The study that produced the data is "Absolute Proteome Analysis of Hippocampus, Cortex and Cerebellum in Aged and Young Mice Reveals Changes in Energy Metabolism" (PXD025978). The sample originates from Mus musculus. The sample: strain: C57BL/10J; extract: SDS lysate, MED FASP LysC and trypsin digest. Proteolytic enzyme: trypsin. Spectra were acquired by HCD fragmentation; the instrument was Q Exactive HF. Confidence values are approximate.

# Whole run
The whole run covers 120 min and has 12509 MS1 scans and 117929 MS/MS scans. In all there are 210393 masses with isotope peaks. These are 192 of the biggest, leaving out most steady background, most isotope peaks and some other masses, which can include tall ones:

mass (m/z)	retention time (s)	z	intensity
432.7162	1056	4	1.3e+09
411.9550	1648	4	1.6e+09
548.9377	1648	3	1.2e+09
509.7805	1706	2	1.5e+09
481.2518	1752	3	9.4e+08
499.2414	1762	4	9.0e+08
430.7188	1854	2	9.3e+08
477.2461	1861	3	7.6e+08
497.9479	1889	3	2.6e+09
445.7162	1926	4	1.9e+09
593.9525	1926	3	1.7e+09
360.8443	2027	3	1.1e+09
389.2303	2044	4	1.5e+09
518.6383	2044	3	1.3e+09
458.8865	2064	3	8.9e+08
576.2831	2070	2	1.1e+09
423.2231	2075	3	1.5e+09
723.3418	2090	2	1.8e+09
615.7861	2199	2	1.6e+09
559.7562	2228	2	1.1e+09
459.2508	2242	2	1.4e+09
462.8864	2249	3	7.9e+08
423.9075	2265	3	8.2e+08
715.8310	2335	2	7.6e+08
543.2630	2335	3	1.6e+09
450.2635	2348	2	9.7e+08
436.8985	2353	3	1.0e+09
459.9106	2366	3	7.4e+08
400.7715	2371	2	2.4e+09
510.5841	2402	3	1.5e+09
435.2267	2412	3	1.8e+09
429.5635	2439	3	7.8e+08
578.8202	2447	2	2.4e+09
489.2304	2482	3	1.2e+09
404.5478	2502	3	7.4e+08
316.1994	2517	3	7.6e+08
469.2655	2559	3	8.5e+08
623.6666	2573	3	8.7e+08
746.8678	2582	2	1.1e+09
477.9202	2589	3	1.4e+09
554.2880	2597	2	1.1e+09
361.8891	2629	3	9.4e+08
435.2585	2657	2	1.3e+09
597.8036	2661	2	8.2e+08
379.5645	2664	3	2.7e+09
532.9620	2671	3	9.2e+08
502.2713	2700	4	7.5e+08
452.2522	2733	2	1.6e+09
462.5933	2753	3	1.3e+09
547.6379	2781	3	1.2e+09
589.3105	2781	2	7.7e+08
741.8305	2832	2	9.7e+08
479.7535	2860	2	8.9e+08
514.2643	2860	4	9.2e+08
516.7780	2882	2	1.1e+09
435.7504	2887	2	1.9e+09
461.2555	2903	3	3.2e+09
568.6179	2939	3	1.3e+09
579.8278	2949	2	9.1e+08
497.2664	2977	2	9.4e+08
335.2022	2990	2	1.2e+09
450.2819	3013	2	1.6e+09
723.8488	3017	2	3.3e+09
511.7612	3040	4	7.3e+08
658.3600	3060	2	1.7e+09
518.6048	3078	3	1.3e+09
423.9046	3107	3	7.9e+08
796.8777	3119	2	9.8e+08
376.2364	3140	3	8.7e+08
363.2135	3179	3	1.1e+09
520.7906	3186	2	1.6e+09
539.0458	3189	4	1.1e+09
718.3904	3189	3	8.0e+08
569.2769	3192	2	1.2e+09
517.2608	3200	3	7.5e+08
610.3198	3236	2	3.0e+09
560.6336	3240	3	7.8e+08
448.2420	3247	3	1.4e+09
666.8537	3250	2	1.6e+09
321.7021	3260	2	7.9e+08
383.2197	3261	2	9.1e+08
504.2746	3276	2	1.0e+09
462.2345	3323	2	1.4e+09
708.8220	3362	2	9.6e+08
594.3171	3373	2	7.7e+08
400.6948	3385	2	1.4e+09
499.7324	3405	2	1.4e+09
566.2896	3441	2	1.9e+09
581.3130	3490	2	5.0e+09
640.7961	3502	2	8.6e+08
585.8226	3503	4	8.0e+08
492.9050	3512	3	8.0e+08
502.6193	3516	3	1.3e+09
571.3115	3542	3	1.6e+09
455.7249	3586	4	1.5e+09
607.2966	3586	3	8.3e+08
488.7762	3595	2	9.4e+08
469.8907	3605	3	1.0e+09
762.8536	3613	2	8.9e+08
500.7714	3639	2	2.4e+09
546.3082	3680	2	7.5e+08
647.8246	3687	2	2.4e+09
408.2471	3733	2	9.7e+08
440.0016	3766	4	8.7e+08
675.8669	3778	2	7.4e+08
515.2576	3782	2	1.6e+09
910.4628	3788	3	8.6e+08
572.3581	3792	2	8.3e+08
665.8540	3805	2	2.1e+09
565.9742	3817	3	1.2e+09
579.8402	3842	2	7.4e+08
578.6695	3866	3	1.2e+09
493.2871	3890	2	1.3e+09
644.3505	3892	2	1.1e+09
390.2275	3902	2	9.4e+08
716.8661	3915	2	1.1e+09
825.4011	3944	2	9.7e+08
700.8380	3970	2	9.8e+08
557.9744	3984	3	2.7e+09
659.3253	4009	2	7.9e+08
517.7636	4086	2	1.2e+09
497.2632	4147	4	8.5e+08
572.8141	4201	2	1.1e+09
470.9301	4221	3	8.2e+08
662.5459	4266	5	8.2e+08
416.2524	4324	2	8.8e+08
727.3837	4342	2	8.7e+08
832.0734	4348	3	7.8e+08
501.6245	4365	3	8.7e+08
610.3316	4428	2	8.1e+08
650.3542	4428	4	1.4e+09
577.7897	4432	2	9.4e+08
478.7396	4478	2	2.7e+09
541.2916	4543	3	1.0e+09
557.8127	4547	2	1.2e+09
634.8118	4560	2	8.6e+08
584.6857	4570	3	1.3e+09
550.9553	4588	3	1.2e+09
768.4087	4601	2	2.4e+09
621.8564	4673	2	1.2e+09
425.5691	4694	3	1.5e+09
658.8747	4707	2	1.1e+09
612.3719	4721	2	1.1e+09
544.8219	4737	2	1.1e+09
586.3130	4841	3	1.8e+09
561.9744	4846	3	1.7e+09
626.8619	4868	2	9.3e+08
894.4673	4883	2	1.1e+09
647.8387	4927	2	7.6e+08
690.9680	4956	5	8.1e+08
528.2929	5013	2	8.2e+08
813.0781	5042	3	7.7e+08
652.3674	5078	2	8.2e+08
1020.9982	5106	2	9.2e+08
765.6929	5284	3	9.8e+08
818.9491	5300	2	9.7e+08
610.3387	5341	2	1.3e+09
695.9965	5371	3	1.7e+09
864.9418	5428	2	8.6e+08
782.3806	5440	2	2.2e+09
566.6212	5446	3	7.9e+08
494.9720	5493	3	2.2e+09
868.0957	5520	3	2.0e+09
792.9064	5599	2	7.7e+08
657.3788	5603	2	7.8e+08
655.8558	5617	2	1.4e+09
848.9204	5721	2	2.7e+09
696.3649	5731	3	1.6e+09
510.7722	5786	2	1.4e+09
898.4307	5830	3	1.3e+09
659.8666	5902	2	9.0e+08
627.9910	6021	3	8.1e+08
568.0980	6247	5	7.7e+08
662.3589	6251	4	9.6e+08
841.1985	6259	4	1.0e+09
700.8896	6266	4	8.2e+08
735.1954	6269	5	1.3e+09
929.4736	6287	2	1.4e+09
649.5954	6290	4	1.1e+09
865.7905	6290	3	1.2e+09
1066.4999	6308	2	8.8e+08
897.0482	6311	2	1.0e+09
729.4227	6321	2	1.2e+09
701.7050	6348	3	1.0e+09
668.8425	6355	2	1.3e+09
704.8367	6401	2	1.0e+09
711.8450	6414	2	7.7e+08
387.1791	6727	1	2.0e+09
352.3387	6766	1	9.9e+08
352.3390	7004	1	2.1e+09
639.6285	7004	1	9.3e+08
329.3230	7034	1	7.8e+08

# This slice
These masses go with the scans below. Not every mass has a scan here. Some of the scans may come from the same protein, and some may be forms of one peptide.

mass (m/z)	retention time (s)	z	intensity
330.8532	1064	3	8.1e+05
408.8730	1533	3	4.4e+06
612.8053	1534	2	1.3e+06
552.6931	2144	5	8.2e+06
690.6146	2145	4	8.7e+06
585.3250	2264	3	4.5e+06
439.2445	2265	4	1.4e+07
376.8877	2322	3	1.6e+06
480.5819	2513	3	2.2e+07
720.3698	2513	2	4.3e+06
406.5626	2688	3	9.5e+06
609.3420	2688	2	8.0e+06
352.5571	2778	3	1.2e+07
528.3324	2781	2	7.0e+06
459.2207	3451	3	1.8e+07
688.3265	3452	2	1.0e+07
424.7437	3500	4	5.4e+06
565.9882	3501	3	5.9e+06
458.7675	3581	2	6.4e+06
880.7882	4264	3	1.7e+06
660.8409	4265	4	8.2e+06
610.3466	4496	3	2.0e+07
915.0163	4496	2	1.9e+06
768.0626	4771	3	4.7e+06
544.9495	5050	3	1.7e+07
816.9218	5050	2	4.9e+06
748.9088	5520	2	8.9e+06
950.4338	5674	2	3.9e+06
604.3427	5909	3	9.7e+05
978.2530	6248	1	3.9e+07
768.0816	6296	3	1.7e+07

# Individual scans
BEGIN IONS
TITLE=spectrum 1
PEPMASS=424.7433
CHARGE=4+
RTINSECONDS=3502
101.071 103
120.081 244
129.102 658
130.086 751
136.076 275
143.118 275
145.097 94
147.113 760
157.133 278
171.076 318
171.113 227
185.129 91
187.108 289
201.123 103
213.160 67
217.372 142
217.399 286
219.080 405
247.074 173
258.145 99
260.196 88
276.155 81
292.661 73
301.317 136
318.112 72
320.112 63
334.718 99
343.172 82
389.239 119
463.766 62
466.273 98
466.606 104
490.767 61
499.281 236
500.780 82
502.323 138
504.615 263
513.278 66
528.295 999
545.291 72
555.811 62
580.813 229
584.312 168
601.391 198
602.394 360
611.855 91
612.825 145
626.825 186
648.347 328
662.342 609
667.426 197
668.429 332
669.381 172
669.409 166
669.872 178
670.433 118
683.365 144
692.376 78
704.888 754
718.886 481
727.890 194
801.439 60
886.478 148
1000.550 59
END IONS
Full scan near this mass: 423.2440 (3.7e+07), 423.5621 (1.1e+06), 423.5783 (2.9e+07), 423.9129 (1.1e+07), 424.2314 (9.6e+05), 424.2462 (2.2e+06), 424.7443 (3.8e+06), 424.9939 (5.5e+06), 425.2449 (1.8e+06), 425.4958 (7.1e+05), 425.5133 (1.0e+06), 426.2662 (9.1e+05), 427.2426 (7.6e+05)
Proposed peptide: LADRIQLSGRYYLK (fairly confident)
Protein: Rap guanine nucleotide exchange factor 2 (Rapgef2, Q8CHG7)
Peak annotations: 528.295 (y13 3+), 147.113 (y1), 130.086 (y1-NH3), 129.102 (y1-H2O), 718.886 (b12 2+), 157.133 (a2), 136.076 (Imm-Y), 504.615 (y12 3+), 886.478 (y7), 466.606 (y11 3+ M+1), 101.071 (Imm-Q), 258.145 (int(LSG)), 466.273 (y11 3+), 611.855 (y10-H2O 2+), 185.129 (b2), 260.196 (y2), 343.172 (int(ADR)), 513.278 (int(DRIQ))

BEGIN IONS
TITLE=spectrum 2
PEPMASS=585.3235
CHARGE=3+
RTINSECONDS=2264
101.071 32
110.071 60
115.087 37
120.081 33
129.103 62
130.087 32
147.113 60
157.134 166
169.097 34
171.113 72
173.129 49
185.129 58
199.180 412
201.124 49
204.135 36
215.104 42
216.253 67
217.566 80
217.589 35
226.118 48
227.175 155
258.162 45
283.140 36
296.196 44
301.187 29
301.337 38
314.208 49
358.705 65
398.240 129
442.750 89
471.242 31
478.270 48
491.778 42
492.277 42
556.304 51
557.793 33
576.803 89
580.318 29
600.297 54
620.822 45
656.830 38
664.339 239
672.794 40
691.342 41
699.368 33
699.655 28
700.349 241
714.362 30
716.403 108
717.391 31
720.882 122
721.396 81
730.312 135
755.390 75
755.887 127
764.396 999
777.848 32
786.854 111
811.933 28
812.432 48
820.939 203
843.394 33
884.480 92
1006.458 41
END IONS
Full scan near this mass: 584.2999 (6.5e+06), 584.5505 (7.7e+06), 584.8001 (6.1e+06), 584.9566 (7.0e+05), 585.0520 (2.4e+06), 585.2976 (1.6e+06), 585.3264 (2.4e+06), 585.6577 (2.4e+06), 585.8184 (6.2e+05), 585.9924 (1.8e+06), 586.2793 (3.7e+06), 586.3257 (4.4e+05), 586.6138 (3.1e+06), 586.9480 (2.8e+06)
Proposed peptide: ILSLSEEGSLERHRK (confident)
Protein: Rap guanine nucleotide exchange factor 2 (Rapgef2, Q8CHG7)
Peak annotations: 764.396 (y13 2+), 199.180 (a2), 664.339 (y11 2+), 820.939 (y14 2+), 227.175 (b2), 755.887 (y13-NH3 2+), 720.882 (y12 2+), 755.390 (y13-H2O 2+), 129.103 (y1-H2O), 110.071 (Imm-H), 147.113 (y1), 556.304 (y9 2+), 314.208 (b3), 201.124 (int(LS)), 173.129 (int(LS-CO)), 812.432 (y14-NH3 2+), 620.822 (y10 2+), 296.196 (b3-H2O), 492.277 (y8 2+ M+1), 491.778 (y8 2+), 130.087 (y1-NH3), 811.933 (y14-H2O 2+)
Likely co-fragmented peptide: TPPQRPPPQGGPGQPQGMQPPGK, 4+, precursor 584.30. Ions: 204.135 (y2), 301.187 (y3), 398.240 (y4), 580.318 (b5), 714.362 (y7)

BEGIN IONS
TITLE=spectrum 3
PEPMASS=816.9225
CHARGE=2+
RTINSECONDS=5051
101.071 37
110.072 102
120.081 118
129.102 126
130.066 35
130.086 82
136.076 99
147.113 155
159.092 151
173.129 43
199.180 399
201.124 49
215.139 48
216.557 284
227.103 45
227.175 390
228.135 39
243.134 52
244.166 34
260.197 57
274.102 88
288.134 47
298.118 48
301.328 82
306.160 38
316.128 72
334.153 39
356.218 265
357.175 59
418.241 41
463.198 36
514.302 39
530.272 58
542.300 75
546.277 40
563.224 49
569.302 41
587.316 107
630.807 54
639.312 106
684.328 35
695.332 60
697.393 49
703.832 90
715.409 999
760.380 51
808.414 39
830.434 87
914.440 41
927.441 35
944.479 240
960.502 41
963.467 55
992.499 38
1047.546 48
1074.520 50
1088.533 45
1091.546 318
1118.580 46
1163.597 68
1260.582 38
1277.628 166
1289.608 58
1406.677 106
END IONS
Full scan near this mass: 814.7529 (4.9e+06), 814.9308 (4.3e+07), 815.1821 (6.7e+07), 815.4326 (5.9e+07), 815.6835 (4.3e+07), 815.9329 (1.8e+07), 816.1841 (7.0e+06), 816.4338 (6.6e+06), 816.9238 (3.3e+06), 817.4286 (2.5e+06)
Proposed peptide: LLEWFNDPSLRDK (confident)
Protein: Rap guanine nucleotide exchange factor 2 (Rapgef2, Q8CHG7)
Peak annotations: 715.409 (y6), 199.180 (a2), 227.175 (b2), 1091.546 (y9), 356.218 (b3), 944.479 (y8), 1277.628 (y10), 147.113 (y1), 159.092 (Imm-W), 129.102 (y1-H2O), 120.081 (Imm-F), 639.312 (y10 2+), 1406.677 (y11), 703.832 (y11 2+), 830.434 (y7), 130.086 (y1-NH3), 542.300 (b4), 316.128 (int(EW)), 630.807 (y10-NH3 2+), 243.134 (int(LE)), 760.380 (y12 2+), 1074.520 (y9-NH3), 697.393 (y6-H2O), 563.224 (int(WFND)), 201.124 (int(SL)), 298.118 (int(EW-H2O)), 215.139 (int(LE-CO)), 288.134 (int(EW-CO)), 173.129 (int(SL-CO)), 418.241 (y3), 569.302 (int(PSLRD)), 546.277 (y9 2+), 808.414 (p-NH3 2+), 514.302 (y4-NH3), 334.153 (int(WF)), 306.160 (int(WF-CO)), 463.198 (int(EWF))

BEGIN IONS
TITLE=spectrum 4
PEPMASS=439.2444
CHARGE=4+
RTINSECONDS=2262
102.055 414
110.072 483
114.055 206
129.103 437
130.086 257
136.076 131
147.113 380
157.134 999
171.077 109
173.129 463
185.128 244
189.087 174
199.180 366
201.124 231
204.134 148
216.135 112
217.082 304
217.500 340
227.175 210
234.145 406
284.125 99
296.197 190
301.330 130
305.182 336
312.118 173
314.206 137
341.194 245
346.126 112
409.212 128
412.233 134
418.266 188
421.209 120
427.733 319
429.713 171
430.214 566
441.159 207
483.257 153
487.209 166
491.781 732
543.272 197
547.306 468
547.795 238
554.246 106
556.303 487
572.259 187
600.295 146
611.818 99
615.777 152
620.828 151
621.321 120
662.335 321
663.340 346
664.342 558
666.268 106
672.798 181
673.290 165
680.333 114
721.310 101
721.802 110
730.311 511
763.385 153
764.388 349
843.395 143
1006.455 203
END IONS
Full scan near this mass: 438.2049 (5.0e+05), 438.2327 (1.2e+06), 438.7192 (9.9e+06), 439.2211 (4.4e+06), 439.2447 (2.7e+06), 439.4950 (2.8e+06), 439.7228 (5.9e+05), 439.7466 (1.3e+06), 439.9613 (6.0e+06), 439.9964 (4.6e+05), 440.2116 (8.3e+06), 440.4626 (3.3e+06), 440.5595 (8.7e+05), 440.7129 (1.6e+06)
Same neutral mass as scan 2, in a different charge state and at about the same time. Recurring here: that scan's b2, b3, y1, y8 2+, y9 2+, y10 2+, y11 2+ and y13 2+.
Proposed peptide: ILSLSEEGSLERHRK (confident)
Protein: Rap guanine nucleotide exchange factor 2 (Rapgef2, Q8CHG7)
Peak annotations: 491.781 (y8 2+), 664.342 (y11 2+), 556.303 (y9 2+), 110.072 (Imm-H), 547.306 (y9-H2O 2+), 129.103 (y1-H2O), 102.055 (Imm-E), 147.113 (y1), 199.180 (a2), 764.388 (y13 2+), 130.086 (y1-NH3), 547.795 (y9-NH3 2+), 227.175 (b2), 296.197 (b3-H2O), 620.828 (y10 2+), 314.206 (b3), 346.126 (int(SEE)), 611.818 (y10-H2O 2+)

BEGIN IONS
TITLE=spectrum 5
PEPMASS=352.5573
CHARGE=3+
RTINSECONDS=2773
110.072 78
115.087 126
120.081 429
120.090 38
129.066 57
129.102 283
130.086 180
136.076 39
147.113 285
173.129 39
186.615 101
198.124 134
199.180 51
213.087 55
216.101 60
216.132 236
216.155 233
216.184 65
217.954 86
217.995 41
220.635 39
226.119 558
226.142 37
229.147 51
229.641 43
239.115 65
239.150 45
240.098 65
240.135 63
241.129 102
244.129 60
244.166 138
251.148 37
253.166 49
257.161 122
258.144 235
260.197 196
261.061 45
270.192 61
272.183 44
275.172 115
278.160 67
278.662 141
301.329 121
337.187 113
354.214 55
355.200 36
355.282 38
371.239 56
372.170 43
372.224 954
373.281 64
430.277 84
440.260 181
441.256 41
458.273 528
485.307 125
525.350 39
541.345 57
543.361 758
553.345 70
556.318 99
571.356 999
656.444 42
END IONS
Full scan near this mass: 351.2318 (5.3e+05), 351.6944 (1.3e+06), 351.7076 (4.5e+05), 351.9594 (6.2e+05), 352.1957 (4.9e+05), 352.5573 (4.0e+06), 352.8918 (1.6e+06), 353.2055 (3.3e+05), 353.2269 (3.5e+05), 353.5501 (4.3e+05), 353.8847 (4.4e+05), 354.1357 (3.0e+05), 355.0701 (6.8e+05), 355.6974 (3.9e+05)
Proposed peptide: TRISILPQK (confident)
Protein: Rap guanine nucleotide exchange factor 2 (Rapgef2, Q8CHG7)
Peak annotations: 571.356 (b5), 372.224 (y3), 543.361 (a5), 226.119 (int(PQ)), 458.273 (b4), 147.113 (y1), 129.102 (y1-H2O), 258.144 (y2-NH3), 440.260 (b4-H2O), 130.086 (y1-NH3), 198.124 (int(PQ-CO)), 485.307 (y4), 257.161 (y2-H2O), 275.172 (y2), 241.129 (b2-NH3), 186.615 (y3 2+), 430.277 (a4), 553.345 (b5-H2O), 270.192 (int(RI)), 371.239 (b3), 354.214 (b3-NH3), 229.147 (y6 3+), 229.641 (b4 2+), 220.635 (b4-H2O 2+), 355.200 (y3-NH3)

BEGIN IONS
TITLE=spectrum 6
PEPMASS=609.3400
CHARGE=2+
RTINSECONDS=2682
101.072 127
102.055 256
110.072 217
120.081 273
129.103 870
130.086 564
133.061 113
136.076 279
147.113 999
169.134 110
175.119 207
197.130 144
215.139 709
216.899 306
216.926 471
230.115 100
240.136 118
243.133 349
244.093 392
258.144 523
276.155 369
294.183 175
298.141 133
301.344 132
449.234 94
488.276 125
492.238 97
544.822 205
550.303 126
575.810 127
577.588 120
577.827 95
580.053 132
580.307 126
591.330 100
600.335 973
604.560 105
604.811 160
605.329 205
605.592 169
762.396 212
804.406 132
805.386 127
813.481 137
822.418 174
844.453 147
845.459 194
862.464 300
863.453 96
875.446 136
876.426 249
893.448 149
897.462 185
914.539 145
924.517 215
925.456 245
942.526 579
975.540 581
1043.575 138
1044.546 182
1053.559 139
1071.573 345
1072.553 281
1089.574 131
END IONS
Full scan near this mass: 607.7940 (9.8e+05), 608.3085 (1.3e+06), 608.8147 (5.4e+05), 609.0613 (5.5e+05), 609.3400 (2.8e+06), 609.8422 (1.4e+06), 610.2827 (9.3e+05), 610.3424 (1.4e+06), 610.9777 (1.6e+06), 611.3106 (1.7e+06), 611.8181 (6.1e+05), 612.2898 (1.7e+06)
Proposed peptide: ELLTRLSEEK (confident)
Protein: Rap guanine nucleotide exchange factor 2 (Rapgef2, Q8CHG7)
Peak annotations: 147.113 (y1), 600.335 (p-H2O 2+), 129.103 (y1-H2O), 215.139 (a2), 975.540 (y8), 942.526 (b8), 130.086 (y1-NH3), 258.144 (y2-H2O), 276.155 (y2), 243.133 (b2), 1071.573 (b9), 862.464 (y7), 102.055 (a1), 924.517 (b8-H2O), 544.822 (y9 2+), 844.453 (y7-H2O), 1053.559 (b9-H2O), 1043.575 (a9), 813.481 (b7), 488.276 (y8 2+), 492.238 (y4)

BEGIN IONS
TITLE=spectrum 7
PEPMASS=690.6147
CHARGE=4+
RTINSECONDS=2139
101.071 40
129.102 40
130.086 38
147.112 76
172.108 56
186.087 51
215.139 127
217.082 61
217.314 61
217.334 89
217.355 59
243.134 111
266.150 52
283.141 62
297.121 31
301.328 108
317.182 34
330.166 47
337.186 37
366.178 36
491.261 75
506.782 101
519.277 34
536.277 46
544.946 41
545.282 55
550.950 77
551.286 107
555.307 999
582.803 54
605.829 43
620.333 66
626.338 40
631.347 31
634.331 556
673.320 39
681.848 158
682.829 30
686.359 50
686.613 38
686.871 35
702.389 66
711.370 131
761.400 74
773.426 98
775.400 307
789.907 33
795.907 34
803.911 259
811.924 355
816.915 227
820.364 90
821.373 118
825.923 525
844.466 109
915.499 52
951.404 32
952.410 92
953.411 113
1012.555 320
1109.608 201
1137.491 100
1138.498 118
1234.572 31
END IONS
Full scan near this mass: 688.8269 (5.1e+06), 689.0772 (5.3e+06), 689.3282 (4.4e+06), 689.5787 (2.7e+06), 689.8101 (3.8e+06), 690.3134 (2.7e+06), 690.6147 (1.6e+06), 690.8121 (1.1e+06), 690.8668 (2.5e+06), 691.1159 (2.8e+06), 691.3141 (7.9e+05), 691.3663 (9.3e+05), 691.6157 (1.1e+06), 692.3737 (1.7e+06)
Proposed peptide: SRMVARPTEAPAPGQTPPAAAASRPGSK (fairly confident)
Protein: Rap guanine nucleotide exchange factor 2 (Rapgef2, Q8CHG7)
Peak annotations: 555.307 (y12 2+), 634.331 (b12 2+), 825.923 (b16 2+), 1012.555 (y11), 775.400 (b15 2+), 816.915 (b16-H2O 2+), 1109.608 (y12), 711.370 (b14 2+), 844.466 (y9), 551.286 (b16 3+ M+1), 506.782 (y11 2+), 773.426 (y8), 550.950 (b16 3+), 147.112 (y1), 702.389 (y7), 283.141 (int(PGQ)), 545.282 (b5), 266.150 (int(PAP)), 915.499 (y10), 186.087 (int(GQ)), 686.359 (p-NH3 4+), 605.829 (y13 2+), 129.102 (y1-H2O), 101.071 (Imm-Q), 686.613 (p-NH3 4+ M+1), 130.086 (y1-NH3), 337.186 (int(APAP)), 631.347 (y6)

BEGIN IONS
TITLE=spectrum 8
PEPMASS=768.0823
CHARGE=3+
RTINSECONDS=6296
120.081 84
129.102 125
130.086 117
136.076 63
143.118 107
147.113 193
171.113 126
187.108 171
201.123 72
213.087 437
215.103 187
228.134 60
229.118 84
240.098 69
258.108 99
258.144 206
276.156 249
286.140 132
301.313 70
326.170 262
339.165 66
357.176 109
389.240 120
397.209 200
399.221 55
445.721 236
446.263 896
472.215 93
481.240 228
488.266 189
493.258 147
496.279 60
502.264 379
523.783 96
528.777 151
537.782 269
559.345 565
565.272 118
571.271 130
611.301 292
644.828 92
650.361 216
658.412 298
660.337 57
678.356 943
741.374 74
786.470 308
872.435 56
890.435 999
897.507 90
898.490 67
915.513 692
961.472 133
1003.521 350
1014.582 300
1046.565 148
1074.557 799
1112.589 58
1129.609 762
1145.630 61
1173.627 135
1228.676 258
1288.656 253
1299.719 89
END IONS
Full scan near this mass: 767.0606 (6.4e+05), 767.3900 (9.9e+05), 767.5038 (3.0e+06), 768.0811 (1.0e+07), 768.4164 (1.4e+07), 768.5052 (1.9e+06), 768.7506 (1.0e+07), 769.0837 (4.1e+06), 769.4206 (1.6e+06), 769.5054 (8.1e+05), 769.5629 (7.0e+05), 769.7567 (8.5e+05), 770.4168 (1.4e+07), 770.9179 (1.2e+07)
Proposed peptide: ASRYSIPDLAVDVEQVIGLEK (confident)
Protein: Rap guanine nucleotide exchange factor 2 (Rapgef2, Q8CHG7)
Peak annotations: 890.435 (b8), 678.356 (b6), 446.263 (y4), 1074.557 (b10), 1129.609 (y10), 915.513 (y8), 559.345 (y5), 213.087 (int(PD)), 502.264 (b9 2+), 1003.521 (b9), 786.470 (y7), 1014.582 (y9), 658.412 (y6), 611.301 (int(PDLAVD)), 537.782 (b10 2+), 326.170 (int(IPD)), 1228.676 (y11), 1288.656 (b12), 276.156 (y2), 445.721 (b8 2+), 650.361 (y12 2+), 258.144 (y2-H2O), 397.209 (int(PDLA)), 147.113 (y1), 215.103 (int(VD)), 187.108 (int(VD-CO)), 528.777 (b10-H2O 2+), 1046.565 (a10), 493.258 (b9-H2O 2+), 1173.627 (b11), 286.140 (int(AVD)), 171.113 (int(AV)), 129.102 (y1-H2O), 389.240 (y3), 565.272 (b5), 130.086 (y1-NH3), 357.176 (int(VEQ)), 143.118 (int(AV-CO)), 258.108 (int(EQ)), 644.828 (b12 2+), 897.507 (y8-H2O), 1299.719 (y12), 229.118 (int(DL)), 201.123 (int(SI)), 240.098 (int(EQ-H2O)), 898.490 (y8-NH3), 339.165 (int(VEQ-H2O)), 136.076 (Imm-Y), 1145.630 (a11), 496.279 (int(PDLAV)), 228.134 (int(QV)), 1112.589 (y10-NH3), 399.221 (int(DLAV))

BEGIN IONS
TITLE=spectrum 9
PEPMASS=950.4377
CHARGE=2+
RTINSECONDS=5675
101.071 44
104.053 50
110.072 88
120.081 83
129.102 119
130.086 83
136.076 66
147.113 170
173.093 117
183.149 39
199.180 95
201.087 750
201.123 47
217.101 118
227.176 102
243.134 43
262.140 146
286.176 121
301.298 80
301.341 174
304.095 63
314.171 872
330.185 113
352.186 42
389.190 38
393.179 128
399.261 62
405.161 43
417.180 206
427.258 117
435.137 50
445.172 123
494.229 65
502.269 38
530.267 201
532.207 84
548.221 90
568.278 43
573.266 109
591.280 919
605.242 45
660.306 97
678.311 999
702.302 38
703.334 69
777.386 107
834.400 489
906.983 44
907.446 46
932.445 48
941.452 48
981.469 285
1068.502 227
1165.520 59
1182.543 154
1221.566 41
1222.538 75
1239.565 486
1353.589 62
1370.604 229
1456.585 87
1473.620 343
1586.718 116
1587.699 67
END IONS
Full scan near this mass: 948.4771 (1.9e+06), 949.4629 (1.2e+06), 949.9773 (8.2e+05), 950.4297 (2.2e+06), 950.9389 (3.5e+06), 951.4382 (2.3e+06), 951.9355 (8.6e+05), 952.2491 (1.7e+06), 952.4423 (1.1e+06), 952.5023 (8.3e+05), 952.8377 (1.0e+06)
Proposed peptide: AEILCMGNSFGVSPTMDK (confident)
Protein: Rap guanine nucleotide exchange factor 2 (Rapgef2, Q8CHG7)
Peak annotations: 678.311 (y6), 591.280 (y5), 314.171 (b3), 201.087 (b2), 834.400 (y8), 1239.565 (y12), 1473.620 (y14), 981.469 (y9), 1370.604 (y13), 1068.502 (y10), 417.180 (int(SPTM)), 530.267 (b5), 147.113 (y1), 1182.543 (y11), 262.140 (y2), 393.179 (y3), 445.172 (int(PTMD)), 286.176 (a3), 129.102 (y1-H2O), 217.101 (int(LC)), 427.258 (b4), 173.093 (a2), 330.185 (int(ILC)), 573.266 (y5-H2O), 777.386 (y7), 227.176 (int(IL)), 660.306 (y6-H2O), 199.180 (int(IL-CO)), 1456.585 (y14-NH3), 130.086 (y1-NH3), 120.081 (Imm-F), 494.229 (y4), 1353.589 (y13-NH3), 399.261 (a4), 1165.520 (y11-NH3), 104.053 (Imm-M), 405.161 (int(LCMG)), 243.134 (int(EI)), 1221.566 (y12-H2O), 502.269 (a5)

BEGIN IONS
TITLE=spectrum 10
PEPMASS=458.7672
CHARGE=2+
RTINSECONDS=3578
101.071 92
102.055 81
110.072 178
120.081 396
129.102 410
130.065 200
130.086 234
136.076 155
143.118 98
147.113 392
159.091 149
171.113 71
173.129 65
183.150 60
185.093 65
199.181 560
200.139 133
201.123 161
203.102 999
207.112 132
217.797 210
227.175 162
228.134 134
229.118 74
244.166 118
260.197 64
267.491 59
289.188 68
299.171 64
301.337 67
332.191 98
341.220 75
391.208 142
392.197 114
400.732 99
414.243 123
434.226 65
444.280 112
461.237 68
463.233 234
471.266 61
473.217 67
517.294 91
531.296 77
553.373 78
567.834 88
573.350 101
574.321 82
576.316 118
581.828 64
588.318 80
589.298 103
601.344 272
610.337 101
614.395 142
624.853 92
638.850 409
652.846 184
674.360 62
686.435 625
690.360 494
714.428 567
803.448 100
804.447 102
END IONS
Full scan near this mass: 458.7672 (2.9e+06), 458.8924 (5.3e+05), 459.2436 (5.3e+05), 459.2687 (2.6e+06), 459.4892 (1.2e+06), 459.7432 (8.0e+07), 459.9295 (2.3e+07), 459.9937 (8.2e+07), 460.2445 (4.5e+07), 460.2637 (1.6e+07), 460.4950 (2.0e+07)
Proposed peptide: LLNIACAAK (confident)
Protein: Rap guanine nucleotide exchange factor 2 (Rapgef2, Q8CHG7)
Peak annotations: 199.181 (a2), 690.360 (y7), 129.102 (y1-H2O), 147.113 (y1), 463.233 (y5), 130.086 (y1-NH3), 227.175 (b2), 201.123 (y2-NH3), 200.139 (y2-H2O), 576.316 (y6), 392.197 (y4), 804.447 (y8 M+1), 610.337 (b6-H2O), 803.448 (y8), 341.220 (b3), 289.188 (y3), 299.171 (int(NIA))

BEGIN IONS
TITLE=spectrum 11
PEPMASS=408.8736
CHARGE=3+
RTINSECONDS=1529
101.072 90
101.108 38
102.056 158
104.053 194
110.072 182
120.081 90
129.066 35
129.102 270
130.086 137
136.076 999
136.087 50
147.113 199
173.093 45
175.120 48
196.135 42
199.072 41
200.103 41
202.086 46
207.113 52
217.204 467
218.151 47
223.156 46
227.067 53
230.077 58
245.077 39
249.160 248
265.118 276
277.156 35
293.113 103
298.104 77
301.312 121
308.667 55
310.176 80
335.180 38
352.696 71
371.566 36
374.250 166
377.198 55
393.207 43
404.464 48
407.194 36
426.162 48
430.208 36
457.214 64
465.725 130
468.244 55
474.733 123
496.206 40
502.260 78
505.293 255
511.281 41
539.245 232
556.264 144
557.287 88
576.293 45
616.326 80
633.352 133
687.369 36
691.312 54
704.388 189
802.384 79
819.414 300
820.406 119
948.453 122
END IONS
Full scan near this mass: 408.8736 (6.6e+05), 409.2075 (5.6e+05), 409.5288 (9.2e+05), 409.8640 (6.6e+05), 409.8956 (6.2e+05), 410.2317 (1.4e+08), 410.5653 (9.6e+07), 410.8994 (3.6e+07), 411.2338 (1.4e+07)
Proposed peptide: LYEDAQMARK (confident)
Protein: Rap guanine nucleotide exchange factor 2 (Rapgef2, Q8CHG7)
Peak annotations: 136.076 (Imm-Y), 819.414 (y7), 265.118 (int(YE-CO)), 129.102 (y1-H2O), 505.293 (y4), 249.160 (a2), 147.113 (y1), 104.053 (Imm-M), 704.388 (y6), 374.250 (y3), 102.056 (Imm-E), 556.264 (y9 2+), 130.086 (y1-NH3), 633.352 (y5), 465.725 (y8-H2O 2+), 474.733 (y8 2+), 948.453 (y8), 293.113 (int(YE)), 101.072 (Imm-Q), 616.326 (y5-NH3), 802.384 (y7-NH3), 352.696 (y6 2+), 308.667 (y5-NH3 2+), 227.067 (int(ED-H2O)), 200.103 (int(AQ)), 245.077 (int(ED)), 101.108 (Imm-K), 687.369 (y6-NH3), 277.156 (b2)

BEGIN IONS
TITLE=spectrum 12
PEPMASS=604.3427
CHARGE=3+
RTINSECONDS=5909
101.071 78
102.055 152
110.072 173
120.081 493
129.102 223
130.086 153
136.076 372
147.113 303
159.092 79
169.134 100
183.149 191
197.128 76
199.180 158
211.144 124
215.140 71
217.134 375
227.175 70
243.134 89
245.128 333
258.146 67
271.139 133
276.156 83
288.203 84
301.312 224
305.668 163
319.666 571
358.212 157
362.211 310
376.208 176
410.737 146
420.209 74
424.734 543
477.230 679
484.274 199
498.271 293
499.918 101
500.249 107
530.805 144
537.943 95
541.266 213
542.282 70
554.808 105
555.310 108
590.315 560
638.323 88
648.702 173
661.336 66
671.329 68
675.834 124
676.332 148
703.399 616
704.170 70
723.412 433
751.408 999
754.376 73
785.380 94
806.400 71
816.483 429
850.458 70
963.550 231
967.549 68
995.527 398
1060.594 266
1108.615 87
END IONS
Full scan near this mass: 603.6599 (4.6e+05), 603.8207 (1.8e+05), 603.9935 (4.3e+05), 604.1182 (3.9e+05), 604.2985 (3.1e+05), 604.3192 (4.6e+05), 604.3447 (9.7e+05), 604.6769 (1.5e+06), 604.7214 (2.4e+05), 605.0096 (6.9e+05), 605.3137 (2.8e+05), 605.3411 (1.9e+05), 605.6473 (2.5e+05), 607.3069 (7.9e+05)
Proposed peptide: PSREAPLPFILLGGSEK (confident)
Protein: Rap guanine nucleotide exchange factor 2 (Rapgef2, Q8CHG7)
Peak annotations: 751.408 (b7), 477.230 (y5), 703.399 (y7), 319.666 (b6 2+), 590.315 (y6), 424.734 (b8 2+), 120.081 (Imm-F), 723.412 (a7), 816.483 (y8), 995.527 (b9), 217.134 (int(PF-CO)), 245.128 (int(PF)), 147.113 (y1), 498.271 (b9 2+), 1060.594 (y10), 963.550 (y9), 129.102 (y1-H2O), 541.266 (b5), 183.149 (int(PL-CO)), 376.208 (b7 2+), 199.180 (int(IL-CO)), 358.212 (int(LPF)), 130.086 (y1-NH3), 102.055 (Imm-E), 530.805 (y10 2+), 271.139 (b5 2+), 211.144 (int(PL)), 555.310 (b10 2+ M+1), 554.808 (b10 2+), 638.323 (b6), 1108.615 (b10), 276.156 (y2), 420.209 (y4), 227.175 (int(IL)), 258.146 (y2-H2O)

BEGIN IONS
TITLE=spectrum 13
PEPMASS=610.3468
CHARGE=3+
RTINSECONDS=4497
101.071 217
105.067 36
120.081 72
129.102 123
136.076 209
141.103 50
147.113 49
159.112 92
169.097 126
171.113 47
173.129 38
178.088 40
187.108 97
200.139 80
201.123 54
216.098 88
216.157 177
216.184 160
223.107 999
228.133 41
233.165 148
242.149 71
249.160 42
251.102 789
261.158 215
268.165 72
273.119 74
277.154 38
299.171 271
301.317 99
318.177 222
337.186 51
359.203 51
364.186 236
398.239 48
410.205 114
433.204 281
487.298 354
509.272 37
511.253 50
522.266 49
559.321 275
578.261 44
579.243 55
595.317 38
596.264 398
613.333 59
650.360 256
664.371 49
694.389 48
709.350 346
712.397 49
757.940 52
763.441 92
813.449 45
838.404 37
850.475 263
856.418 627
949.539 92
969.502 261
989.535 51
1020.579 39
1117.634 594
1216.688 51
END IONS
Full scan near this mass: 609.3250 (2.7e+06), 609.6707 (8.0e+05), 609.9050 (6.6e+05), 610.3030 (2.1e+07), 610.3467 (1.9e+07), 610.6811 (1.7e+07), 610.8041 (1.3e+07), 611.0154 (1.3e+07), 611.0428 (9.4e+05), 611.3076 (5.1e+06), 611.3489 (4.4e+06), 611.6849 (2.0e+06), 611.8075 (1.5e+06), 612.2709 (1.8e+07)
Proposed peptide: VSQGLQVPAVSLYPSRK (confident)
Protein: Rap guanine nucleotide exchange factor 2 (Rapgef2, Q8CHG7)
Peak annotations: 1117.634 (y10), 487.298 (y4), 559.321 (y10 2+), 299.171 (int(QGL)), 850.475 (y7), 650.360 (y5), 364.186 (int(SLY)), 101.071 (Imm-Q), 136.076 (Imm-Y), 169.097 (b2-H2O), 129.102 (y1-H2O), 187.108 (b2), 159.112 (a2), 763.441 (y6), 949.539 (y8), 273.119 (int(SQG)), 268.165 (int(VPA)), 613.333 (b6), 757.940 (y14 2+), 664.371 (y12-NH3 2+), 147.113 (y1), 712.397 (b7), 398.239 (int(GLQV)), 694.389 (b7-H2O), 813.449 (y15-NH3 2+), 1020.579 (y9), 595.317 (b6-H2O)

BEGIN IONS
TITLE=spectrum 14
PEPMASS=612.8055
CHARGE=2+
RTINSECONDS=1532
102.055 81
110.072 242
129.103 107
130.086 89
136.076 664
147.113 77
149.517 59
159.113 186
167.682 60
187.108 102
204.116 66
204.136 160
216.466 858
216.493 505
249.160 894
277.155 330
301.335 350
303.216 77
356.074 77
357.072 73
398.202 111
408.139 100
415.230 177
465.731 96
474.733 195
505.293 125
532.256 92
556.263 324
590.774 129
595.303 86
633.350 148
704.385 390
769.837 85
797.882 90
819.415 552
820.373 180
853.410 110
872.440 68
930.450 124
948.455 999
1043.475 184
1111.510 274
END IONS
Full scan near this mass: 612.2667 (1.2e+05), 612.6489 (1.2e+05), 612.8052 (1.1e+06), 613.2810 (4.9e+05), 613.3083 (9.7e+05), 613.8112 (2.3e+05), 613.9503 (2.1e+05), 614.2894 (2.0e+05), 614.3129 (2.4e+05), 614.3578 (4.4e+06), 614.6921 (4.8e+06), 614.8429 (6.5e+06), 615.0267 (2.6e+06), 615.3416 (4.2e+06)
The same neutral mass as scan 11, in a different charge state and at about the same time. Recurring here: that scan's y1, y4, y5, y6, y7, y8, y8 2+ and y9 2+.
Proposed peptide: LYEDAQMARK (confident)
Protein: Rap guanine nucleotide exchange factor 2 (Rapgef2, Q8CHG7)
Peak annotations: 948.455 (y8), 249.160 (a2), 136.076 (Imm-Y), 819.415 (y7), 704.385 (y6), 277.155 (b2), 556.263 (y9 2+), 474.733 (y8 2+), 633.350 (y5), 505.293 (y4), 930.450 (y8-H2O), 129.103 (y1-H2O), 408.139 (int(YED)), 465.731 (y8-H2O 2+), 130.086 (y1-NH3), 102.055 (Imm-E), 147.113 (y1), 303.216 (y2)

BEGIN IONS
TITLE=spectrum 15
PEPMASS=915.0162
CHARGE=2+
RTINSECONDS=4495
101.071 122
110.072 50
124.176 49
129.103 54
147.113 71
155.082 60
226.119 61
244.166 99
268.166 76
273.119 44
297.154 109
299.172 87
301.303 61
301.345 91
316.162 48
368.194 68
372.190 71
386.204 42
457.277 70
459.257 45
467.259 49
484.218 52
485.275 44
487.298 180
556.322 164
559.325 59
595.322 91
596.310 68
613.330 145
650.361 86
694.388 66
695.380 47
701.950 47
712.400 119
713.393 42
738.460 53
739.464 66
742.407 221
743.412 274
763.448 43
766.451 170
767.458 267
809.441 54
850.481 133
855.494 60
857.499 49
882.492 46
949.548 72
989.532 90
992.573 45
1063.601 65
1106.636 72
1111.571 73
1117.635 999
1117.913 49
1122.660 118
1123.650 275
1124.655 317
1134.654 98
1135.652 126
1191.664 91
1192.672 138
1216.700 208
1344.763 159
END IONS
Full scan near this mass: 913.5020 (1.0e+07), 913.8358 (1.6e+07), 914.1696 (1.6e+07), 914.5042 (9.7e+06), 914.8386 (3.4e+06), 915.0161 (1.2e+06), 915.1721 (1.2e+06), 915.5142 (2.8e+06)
The same neutral mass as scan 13, at another charge and at about the same time. The peaks in common include scan 13's y1, y4, y5, y6, y7, y8, y10 and y10 2+.
Proposed peptide: VSQGLQVPAVSLYPSRK (confident)
Protein: Rap guanine nucleotide exchange factor 2 (Rapgef2, Q8CHG7)
Peak annotations: 1117.635 (y10), 1216.700 (y11), 487.298 (y4), 1344.763 (y12), 613.330 (b6), 850.481 (y7), 101.071 (Imm-Q), 712.400 (b7), 297.154 (b3-H2O), 595.322 (b6-H2O), 299.172 (int(QGL)), 650.361 (y5), 268.166 (int(VPA)), 949.548 (y8), 147.113 (y1), 372.190 (b4), 457.277 (a5), 596.310 (b6-NH3), 694.388 (b7-H2O), 559.325 (y10 2+), 809.441 (b8), 129.103 (y1-H2O), 467.259 (b5-H2O), 695.380 (b7-NH3), 273.119 (int(SQG)), 485.275 (b5), 763.448 (y6), 386.204 (int(SQGL))
Likely co-fragmented peptide: RATVQPLPQAAGPSNQPGLLPSVSQPK, 3+, precursor 913.50. Ions: 244.166 (y2), 459.257 (y4), 556.322 (b5), 742.407 (y7), 855.494 (y8), 1122.660 (y11)

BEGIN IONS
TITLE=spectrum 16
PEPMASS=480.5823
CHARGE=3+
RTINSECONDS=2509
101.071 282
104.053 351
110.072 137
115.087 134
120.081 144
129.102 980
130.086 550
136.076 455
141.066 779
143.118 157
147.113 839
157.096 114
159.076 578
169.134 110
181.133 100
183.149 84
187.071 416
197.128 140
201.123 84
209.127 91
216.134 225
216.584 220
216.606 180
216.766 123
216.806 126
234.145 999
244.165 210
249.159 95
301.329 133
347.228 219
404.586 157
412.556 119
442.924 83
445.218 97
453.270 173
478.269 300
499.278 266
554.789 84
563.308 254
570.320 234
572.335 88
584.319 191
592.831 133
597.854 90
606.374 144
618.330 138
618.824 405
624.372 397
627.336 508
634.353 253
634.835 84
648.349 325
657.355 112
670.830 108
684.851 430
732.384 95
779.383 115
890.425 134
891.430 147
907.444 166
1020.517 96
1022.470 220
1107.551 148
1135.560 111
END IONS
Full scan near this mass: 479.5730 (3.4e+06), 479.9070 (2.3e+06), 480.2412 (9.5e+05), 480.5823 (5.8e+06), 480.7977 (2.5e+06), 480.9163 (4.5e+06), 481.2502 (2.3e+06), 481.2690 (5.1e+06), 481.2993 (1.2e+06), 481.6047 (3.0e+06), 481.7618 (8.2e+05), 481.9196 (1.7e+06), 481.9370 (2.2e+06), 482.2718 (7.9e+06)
Proposed peptide: ADQQSRYIMISK (confident)
Protein: Rap guanine nucleotide exchange factor 2 (Rapgef2, Q8CHG7)
Peak annotations: 234.145 (y2), 129.102 (y1-H2O), 147.113 (y1), 159.076 (a2), 130.086 (y1-NH3), 627.336 (y10 2+), 136.076 (Imm-Y), 684.851 (y11 2+), 187.071 (b2), 618.824 (y10-NH3 2+), 104.053 (Imm-M), 478.269 (y4), 101.071 (Imm-Q), 499.278 (y8 2+), 563.308 (y9 2+), 216.134 (y2-H2O), 347.228 (y3), 618.330 (y10-H2O 2+), 201.123 (int(IS)), 554.789 (y9-NH3 2+)

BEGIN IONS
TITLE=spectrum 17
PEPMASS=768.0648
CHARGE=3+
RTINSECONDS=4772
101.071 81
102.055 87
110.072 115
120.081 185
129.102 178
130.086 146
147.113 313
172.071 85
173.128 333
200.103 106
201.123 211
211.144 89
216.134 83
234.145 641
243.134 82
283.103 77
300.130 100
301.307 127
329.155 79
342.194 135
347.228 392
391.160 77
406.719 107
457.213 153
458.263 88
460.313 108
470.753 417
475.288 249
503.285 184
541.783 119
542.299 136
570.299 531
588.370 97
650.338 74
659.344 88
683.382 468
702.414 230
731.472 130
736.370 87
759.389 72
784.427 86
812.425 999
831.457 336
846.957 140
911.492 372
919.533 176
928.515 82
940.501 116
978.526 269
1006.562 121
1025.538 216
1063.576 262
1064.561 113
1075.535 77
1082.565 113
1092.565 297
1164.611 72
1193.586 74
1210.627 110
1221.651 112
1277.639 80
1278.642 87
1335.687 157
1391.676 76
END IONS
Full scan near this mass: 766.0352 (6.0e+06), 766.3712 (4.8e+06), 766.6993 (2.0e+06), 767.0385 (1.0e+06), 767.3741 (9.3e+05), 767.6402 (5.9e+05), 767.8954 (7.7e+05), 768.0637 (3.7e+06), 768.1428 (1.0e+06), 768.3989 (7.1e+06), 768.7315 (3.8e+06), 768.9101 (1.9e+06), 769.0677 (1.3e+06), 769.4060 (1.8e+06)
Proposed peptide: RGDQILEVNGQNFENIQLSK (confident)
Protein: Rap guanine nucleotide exchange factor 2 (Rapgef2, Q8CHG7)
Peak annotations: 812.425 (b7), 234.145 (y2), 570.299 (b5), 683.382 (b6), 347.228 (y3), 911.492 (b8), 831.457 (y7), 173.128 (int(LS-CO)), 147.113 (y1), 1092.565 (y9), 978.526 (y8), 475.288 (y4), 702.414 (y6), 1025.538 (b9), 201.123 (int(LS)), 120.081 (Imm-F), 129.102 (y1-H2O), 457.213 (b4), 130.086 (y1-NH3), 342.194 (b6 2+), 541.783 (b10 2+), 1082.565 (b10), 1210.627 (b11), 406.719 (b7 2+), 300.130 (int(NGQ)), 588.370 (y5), 458.263 (y4-NH3), 1278.642 (y11 M+1), 102.055 (Imm-E), 736.370 (b13 2+), 784.427 (a7), 172.071 (int(NG)), 216.134 (y2-H2O), 243.134 (int(LE)), 101.071 (Imm-Q), 1277.639 (y11), 329.155 (b3), 1075.535 (y9-NH3), 391.160 (int(NFE)), 1193.586 (b11-NH3)

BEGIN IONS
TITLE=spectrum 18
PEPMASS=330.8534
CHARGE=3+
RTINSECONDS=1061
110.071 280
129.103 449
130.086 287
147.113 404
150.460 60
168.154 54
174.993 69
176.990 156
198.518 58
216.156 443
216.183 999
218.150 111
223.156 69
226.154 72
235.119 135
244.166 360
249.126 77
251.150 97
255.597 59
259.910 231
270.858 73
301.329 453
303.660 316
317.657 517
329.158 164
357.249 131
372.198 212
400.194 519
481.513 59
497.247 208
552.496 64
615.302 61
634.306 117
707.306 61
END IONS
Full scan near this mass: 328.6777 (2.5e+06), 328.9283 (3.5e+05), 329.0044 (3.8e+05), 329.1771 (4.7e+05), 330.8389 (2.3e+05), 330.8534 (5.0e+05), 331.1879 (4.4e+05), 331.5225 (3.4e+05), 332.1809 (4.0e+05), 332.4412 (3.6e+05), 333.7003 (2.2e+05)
Proposed peptide: RN(+0.98)GAPHLPK (confident)
Protein: Rap guanine nucleotide exchange factor 2 (Rapgef2, Q8CHG7)
Peak annotations: 400.194 (b4), 317.657 (b6 2+), 129.103 (y1-H2O), 147.113 (y1), 244.166 (y2), 130.086 (y1-NH3), 110.071 (Imm-H), 372.198 (a4), 497.247 (b5), 329.158 (b3), 235.119 (int(PH)), 357.249 (y3), 634.306 (b6), 251.150 (int(HL)), 249.126 (b5 2+), 226.154 (y2-H2O), 223.156 (int(HL-CO))

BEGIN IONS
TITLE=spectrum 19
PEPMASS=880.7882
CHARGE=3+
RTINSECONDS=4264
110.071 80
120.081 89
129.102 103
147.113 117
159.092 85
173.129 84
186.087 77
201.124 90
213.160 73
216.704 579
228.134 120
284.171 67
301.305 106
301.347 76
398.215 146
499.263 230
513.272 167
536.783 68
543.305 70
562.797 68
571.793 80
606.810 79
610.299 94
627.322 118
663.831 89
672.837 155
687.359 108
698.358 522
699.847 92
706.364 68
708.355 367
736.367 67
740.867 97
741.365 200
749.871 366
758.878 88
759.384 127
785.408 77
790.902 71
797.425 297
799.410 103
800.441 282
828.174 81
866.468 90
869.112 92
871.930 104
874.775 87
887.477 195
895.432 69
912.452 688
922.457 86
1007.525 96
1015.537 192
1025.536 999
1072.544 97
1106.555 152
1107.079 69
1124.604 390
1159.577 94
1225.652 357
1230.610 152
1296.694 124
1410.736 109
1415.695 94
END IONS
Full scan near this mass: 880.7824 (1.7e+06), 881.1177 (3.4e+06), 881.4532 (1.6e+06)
Proposed peptide: WRSLGSLSQGSANATVLDVAQTGGHK (confident)
Protein: Rap guanine nucleotide exchange factor 2 (Rapgef2, Q8CHG7)
Peak annotations: 1025.536 (y10), 912.452 (y9), 698.358 (y7), 1124.604 (y11), 708.355 (b14 2+), 749.871 (b15-H2O 2+), 1225.652 (y12), 797.425 (y8), 800.441 (b7), 499.263 (y5), 887.477 (b8), 1015.537 (b9), 513.272 (y10 2+), 672.837 (b13 2+), 1230.610 (b12), 398.215 (y4), 759.384 (b15 2+ M+1), 1296.694 (y13), 627.322 (y6), 147.113 (y1), 1410.736 (y14), 687.359 (b6), 129.102 (y1-H2O), 799.410 (b16-H2O 2+), 1072.544 (b10), 1007.525 (b20 2+), 610.299 (y6-NH3), 1415.695 (b14), 1159.577 (b11), 699.847 (b14-NH3 2+), 201.124 (int(SL)), 663.831 (b13-H2O 2+), 758.878 (b15 2+), 874.775 (p-H2O 3+), 922.457 (b18 2+), 159.092 (Imm-W), 173.129 (int(SL-CO)), 110.071 (Imm-H), 606.810 (b12-H2O 2+), 186.087 (int(QG)), 213.160 (int(VL)), 543.305 (b4), 895.432 (y9-NH3), 536.783 (b10 2+), 284.171 (y2)

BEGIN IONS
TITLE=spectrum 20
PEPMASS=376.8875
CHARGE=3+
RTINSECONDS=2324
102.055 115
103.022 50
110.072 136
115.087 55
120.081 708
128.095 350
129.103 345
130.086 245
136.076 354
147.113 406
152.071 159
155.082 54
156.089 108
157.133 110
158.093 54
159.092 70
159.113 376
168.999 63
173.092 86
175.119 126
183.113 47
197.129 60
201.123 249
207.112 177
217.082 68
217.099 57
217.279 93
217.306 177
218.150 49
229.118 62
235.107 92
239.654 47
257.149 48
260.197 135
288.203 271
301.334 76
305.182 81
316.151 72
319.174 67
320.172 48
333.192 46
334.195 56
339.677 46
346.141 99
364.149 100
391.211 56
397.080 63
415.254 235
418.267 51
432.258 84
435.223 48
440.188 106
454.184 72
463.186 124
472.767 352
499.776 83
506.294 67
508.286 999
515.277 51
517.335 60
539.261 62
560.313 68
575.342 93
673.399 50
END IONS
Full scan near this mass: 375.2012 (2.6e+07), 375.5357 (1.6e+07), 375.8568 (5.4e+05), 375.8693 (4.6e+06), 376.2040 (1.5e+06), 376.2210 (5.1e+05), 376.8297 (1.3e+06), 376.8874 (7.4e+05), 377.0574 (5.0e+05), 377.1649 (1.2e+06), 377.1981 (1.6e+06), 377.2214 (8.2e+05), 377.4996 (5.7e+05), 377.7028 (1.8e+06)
Proposed peptide: LADRIQLSGR (confident)
Protein: Rap guanine nucleotide exchange factor 2 (Rapgef2, Q8CHG7)
Peak annotations: 508.286 (y9 2+), 472.767 (y8 2+), 415.254 (y7 2+), 175.119 (y1), 157.133 (a2), 432.258 (y4), 499.776 (y9-NH3 2+), 560.313 (y5), 319.174 (y3), 158.093 (y1-NH3), 673.399 (y6)

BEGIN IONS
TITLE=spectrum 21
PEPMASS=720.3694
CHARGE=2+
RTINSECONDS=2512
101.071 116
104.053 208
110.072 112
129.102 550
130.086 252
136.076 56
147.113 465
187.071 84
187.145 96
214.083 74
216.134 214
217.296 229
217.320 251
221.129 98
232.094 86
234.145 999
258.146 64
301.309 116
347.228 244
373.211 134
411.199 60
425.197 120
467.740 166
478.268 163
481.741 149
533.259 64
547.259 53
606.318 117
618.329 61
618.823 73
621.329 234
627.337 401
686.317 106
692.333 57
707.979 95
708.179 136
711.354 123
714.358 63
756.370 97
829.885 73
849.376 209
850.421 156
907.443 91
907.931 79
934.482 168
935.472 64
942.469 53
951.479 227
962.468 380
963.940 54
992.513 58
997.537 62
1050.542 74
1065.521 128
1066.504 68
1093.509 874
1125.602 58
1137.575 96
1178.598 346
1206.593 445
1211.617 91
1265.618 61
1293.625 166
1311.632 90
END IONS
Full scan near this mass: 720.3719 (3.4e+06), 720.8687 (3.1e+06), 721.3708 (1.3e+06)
The same neutral mass as scan 16, in a different charge state and at about the same time. Shared peaks include that scan's b2, y1, y2, y3, y4 and y10 2+.
Proposed peptide: ADQQSRYIMISK (confident)
Protein: Rap guanine nucleotide exchange factor 2 (Rapgef2, Q8CHG7)
Peak annotations: 234.145 (y2), 1093.509 (b9), 129.102 (y1-H2O), 147.113 (y1), 1206.593 (b10), 627.337 (y10 2+), 962.468 (b8), 1178.598 (a10), 130.086 (y1-NH3), 347.228 (y3), 216.134 (y2-H2O), 849.376 (b7), 104.053 (Imm-M), 1293.625 (b11), 478.268 (y4), 481.741 (b8 2+), 425.197 (b7 2+), 101.071 (Imm-Q), 686.317 (b6), 187.071 (b2), 618.823 (y10-NH3 2+), 618.329 (y10-H2O 2+), 1125.602 (y9), 136.076 (Imm-Y), 547.259 (b9 2+)
Likely co-fragmented peptide: SSGASVTTQPTEFK, 2+, precursor 720.35. Ions: 232.094 (b3), 951.479 (y8), 1050.542 (y9), 1137.575 (y10)

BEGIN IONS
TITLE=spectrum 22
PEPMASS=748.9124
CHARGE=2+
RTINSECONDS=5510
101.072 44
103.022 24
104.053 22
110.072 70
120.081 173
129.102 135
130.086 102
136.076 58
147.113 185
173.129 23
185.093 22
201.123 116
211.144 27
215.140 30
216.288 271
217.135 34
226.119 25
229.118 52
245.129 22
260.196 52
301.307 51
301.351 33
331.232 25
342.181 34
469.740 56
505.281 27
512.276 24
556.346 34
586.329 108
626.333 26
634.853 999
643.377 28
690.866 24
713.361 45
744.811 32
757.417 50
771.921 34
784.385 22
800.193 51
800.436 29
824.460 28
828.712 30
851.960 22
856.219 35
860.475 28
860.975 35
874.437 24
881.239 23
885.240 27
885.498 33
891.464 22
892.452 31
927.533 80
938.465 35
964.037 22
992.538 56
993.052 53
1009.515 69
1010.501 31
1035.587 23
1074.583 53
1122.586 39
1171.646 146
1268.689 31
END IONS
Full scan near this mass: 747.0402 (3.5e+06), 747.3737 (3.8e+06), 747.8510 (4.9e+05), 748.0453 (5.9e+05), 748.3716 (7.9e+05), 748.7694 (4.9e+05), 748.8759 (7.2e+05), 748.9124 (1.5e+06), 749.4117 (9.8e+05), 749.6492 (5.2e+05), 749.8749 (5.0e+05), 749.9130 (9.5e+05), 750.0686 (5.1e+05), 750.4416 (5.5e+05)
Proposed peptide: DLPPFGINSPQALK (confident)
Protein: Rap guanine nucleotide exchange factor 2 (Rapgef2, Q8CHG7)
Peak annotations: 634.853 (y12 2+), 147.113 (y1), 120.081 (Imm-F), 1171.646 (y11), 129.102 (y1-H2O), 201.123 (a2), 586.329 (y11 2+), 130.086 (y1-NH3), 927.533 (y9), 1074.583 (y10), 260.196 (y2), 229.118 (b2), 757.417 (y7), 101.072 (Imm-Q), 556.346 (y5), 342.181 (int(PPF)), 217.135 (int(PF-CO)), 1268.689 (y12), 643.377 (y6), 211.144 (int(LP)), 626.333 (y12-NH3 2+), 331.232 (y3), 226.119 (int(PQ)), 245.129 (int(PF)), 185.093 (int(SP))

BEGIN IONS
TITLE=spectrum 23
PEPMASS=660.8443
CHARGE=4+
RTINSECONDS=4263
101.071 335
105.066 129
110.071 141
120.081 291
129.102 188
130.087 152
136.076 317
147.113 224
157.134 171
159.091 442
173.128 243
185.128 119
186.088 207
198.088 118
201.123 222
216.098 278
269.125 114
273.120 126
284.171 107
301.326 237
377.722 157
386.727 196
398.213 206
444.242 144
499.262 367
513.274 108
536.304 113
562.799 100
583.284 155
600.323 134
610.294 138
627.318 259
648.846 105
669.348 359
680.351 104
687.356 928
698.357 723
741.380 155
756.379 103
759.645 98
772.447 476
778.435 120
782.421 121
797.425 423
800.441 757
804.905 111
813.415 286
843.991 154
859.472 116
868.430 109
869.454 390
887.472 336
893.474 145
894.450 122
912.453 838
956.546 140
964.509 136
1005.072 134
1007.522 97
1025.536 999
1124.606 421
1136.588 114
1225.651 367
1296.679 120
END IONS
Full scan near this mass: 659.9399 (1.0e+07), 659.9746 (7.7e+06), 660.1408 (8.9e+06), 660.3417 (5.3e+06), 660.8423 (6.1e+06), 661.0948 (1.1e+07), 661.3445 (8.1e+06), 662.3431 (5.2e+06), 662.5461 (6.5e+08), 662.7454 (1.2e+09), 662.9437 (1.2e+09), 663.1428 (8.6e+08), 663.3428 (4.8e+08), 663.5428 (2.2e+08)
Same neutral mass as scan 19, at another charge and at about the same time. The peaks in common include that scan's y7, y8, y9, y10, y10 2+, y11, y12 and y13.
Proposed peptide: WRSLGSLSQGSANATVLDVAQTGGHK (fairly confident)
Protein: Rap guanine nucleotide exchange factor 2 (Rapgef2, Q8CHG7)
Peak annotations: 1025.536 (y10), 687.356 (b6), 912.453 (y9), 800.441 (b7), 698.357 (y7), 772.447 (a7), 159.091 (Imm-W), 797.425 (y8), 1124.606 (y11), 869.454 (b8-H2O), 499.262 (y5), 1225.651 (y12), 669.348 (b6-H2O), 887.472 (b8), 101.071 (Imm-Q), 813.415 (y17 2+), 216.098 (int(SQ)), 627.318 (y6), 173.128 (int(SL-CO)), 147.113 (y1), 201.123 (int(SL)), 186.088 (int(QG)), 398.213 (y4), 129.102 (y1-H2O), 741.380 (y15 2+), 130.087 (y1-NH3), 444.242 (b8 2+), 110.071 (Imm-H), 610.294 (y6-NH3), 600.323 (b5), 273.120 (int(SQG)), 894.450 (y9-H2O), 782.421 (b7-H2O), 1296.679 (y13), 198.088 (int(SQ-H2O)), 859.472 (a8), 804.905 (y17-NH3 2+), 868.430 (y18-H2O 2+), 513.274 (y10 2+), 284.171 (y2), 648.846 (y13 2+), 680.351 (y7-H2O), 562.799 (y11 2+), 1007.522 (b20 2+)

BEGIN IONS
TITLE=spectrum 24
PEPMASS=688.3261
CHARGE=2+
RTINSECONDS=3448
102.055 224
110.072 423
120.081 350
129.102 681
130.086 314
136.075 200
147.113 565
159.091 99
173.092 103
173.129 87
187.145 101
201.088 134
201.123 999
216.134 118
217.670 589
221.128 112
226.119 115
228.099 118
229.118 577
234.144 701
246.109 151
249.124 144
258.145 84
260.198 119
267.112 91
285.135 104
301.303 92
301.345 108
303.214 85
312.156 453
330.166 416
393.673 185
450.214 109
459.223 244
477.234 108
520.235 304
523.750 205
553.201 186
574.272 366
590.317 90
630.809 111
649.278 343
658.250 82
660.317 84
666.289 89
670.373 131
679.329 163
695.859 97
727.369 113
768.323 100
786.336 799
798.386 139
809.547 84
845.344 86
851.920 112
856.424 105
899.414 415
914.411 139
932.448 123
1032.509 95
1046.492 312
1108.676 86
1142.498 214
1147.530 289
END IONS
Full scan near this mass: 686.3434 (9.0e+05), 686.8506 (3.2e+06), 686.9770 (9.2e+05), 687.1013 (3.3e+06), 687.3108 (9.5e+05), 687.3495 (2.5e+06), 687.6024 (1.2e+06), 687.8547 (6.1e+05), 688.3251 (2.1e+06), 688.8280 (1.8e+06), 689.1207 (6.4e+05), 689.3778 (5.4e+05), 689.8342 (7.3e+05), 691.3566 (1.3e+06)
Proposed peptide: DLTFLHEGNDSK (confident)
Protein: Rap guanine nucleotide exchange factor 2 (Rapgef2, Q8CHG7)
Peak annotations: 201.123 (a2), 786.336 (y7), 234.144 (y2), 129.102 (y1-H2O), 229.118 (b2), 147.113 (y1), 312.156 (b3-H2O), 110.072 (Imm-H), 330.166 (b3), 899.414 (y8), 574.272 (y10 2+), 120.081 (Imm-F), 649.278 (y6), 130.086 (y1-NH3), 1046.492 (y9), 520.235 (y5), 1147.530 (y10), 459.223 (b4-H2O), 102.055 (Imm-E), 523.750 (y9 2+), 393.673 (y7 2+), 249.124 (int(TF)), 216.134 (y2-H2O), 727.369 (b6), 221.128 (int(TF-CO)), 630.809 (y11 2+), 450.214 (y8 2+), 477.234 (b4), 856.424 (b7), 768.323 (y7-H2O), 590.317 (b5)

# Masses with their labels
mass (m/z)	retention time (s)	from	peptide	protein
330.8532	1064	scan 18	RN(+0.98)GAPHLPK	Rapgef2
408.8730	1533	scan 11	LYEDAQMARK	Rapgef2
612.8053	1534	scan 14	LYEDAQMARK	Rapgef2
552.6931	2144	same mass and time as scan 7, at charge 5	SRMVARPTEAPAPGQTPPAAAASRPGSK	Rapgef2
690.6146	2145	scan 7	SRMVARPTEAPAPGQTPPAAAASRPGSK	Rapgef2
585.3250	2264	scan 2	ILSLSEEGSLERHRK	Rapgef2
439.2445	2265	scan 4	ILSLSEEGSLERHRK	Rapgef2
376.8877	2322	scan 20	LADRIQLSGR	Rapgef2
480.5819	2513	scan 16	ADQQSRYIMISK	Rapgef2
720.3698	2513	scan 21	ADQQSRYIMISK	Rapgef2
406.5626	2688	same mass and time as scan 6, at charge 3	ELLTRLSEEK	Rapgef2
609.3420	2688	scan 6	ELLTRLSEEK	Rapgef2
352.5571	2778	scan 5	TRISILPQK	Rapgef2
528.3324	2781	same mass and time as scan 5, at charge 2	TRISILPQK	Rapgef2
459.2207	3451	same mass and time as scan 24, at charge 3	DLTFLHEGNDSK	Rapgef2
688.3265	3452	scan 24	DLTFLHEGNDSK	Rapgef2
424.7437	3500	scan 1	LADRIQLSGRYYLK	Rapgef2
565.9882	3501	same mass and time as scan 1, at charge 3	LADRIQLSGRYYLK	Rapgef2
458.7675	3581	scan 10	LLNIACAAK	Rapgef2
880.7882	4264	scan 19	WRSLGSLSQGSANATVLDVAQTGGHK	Rapgef2
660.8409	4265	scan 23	WRSLGSLSQGSANATVLDVAQTGGHK	Rapgef2
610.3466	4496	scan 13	VSQGLQVPAVSLYPSRK	Rapgef2
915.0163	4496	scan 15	VSQGLQVPAVSLYPSRK	Rapgef2
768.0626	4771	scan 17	RGDQILEVNGQNFENIQLSK	Rapgef2
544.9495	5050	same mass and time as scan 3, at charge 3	LLEWFNDPSLRDK	Rapgef2
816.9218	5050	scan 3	LLEWFNDPSLRDK	Rapgef2
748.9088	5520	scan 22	DLPPFGINSPQALK	Rapgef2
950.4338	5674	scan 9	AEILCMGNSFGVSPTMDK	Rapgef2
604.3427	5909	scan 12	PSREAPLPFILLGGSEK	Rapgef2
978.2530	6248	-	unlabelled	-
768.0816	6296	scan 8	ASRYSIPDLAVDVEQVIGLEK	Rapgef2

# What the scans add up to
- Scans 1, 2, 3, 4, 5, 6, 7, 8, 9, 10, 11, 12, 13, 14, 15, 16, 17, 18, 19, 20, 21, 22, 23 and 24: 19 peptides of Rap guanine nucleotide exchange factor 2 (Rapgef2, Q8CHG7). These scans cover residues 190-207, 316-328, 372-380, 391-407, 429-448, 472-490, 497-517, 540-548, 615-626, 675-688, 876-887, 928-953, 967-976, 1049-1065, 1071-1084, 1086-1100 and 1434-1461 of its 1496 residues.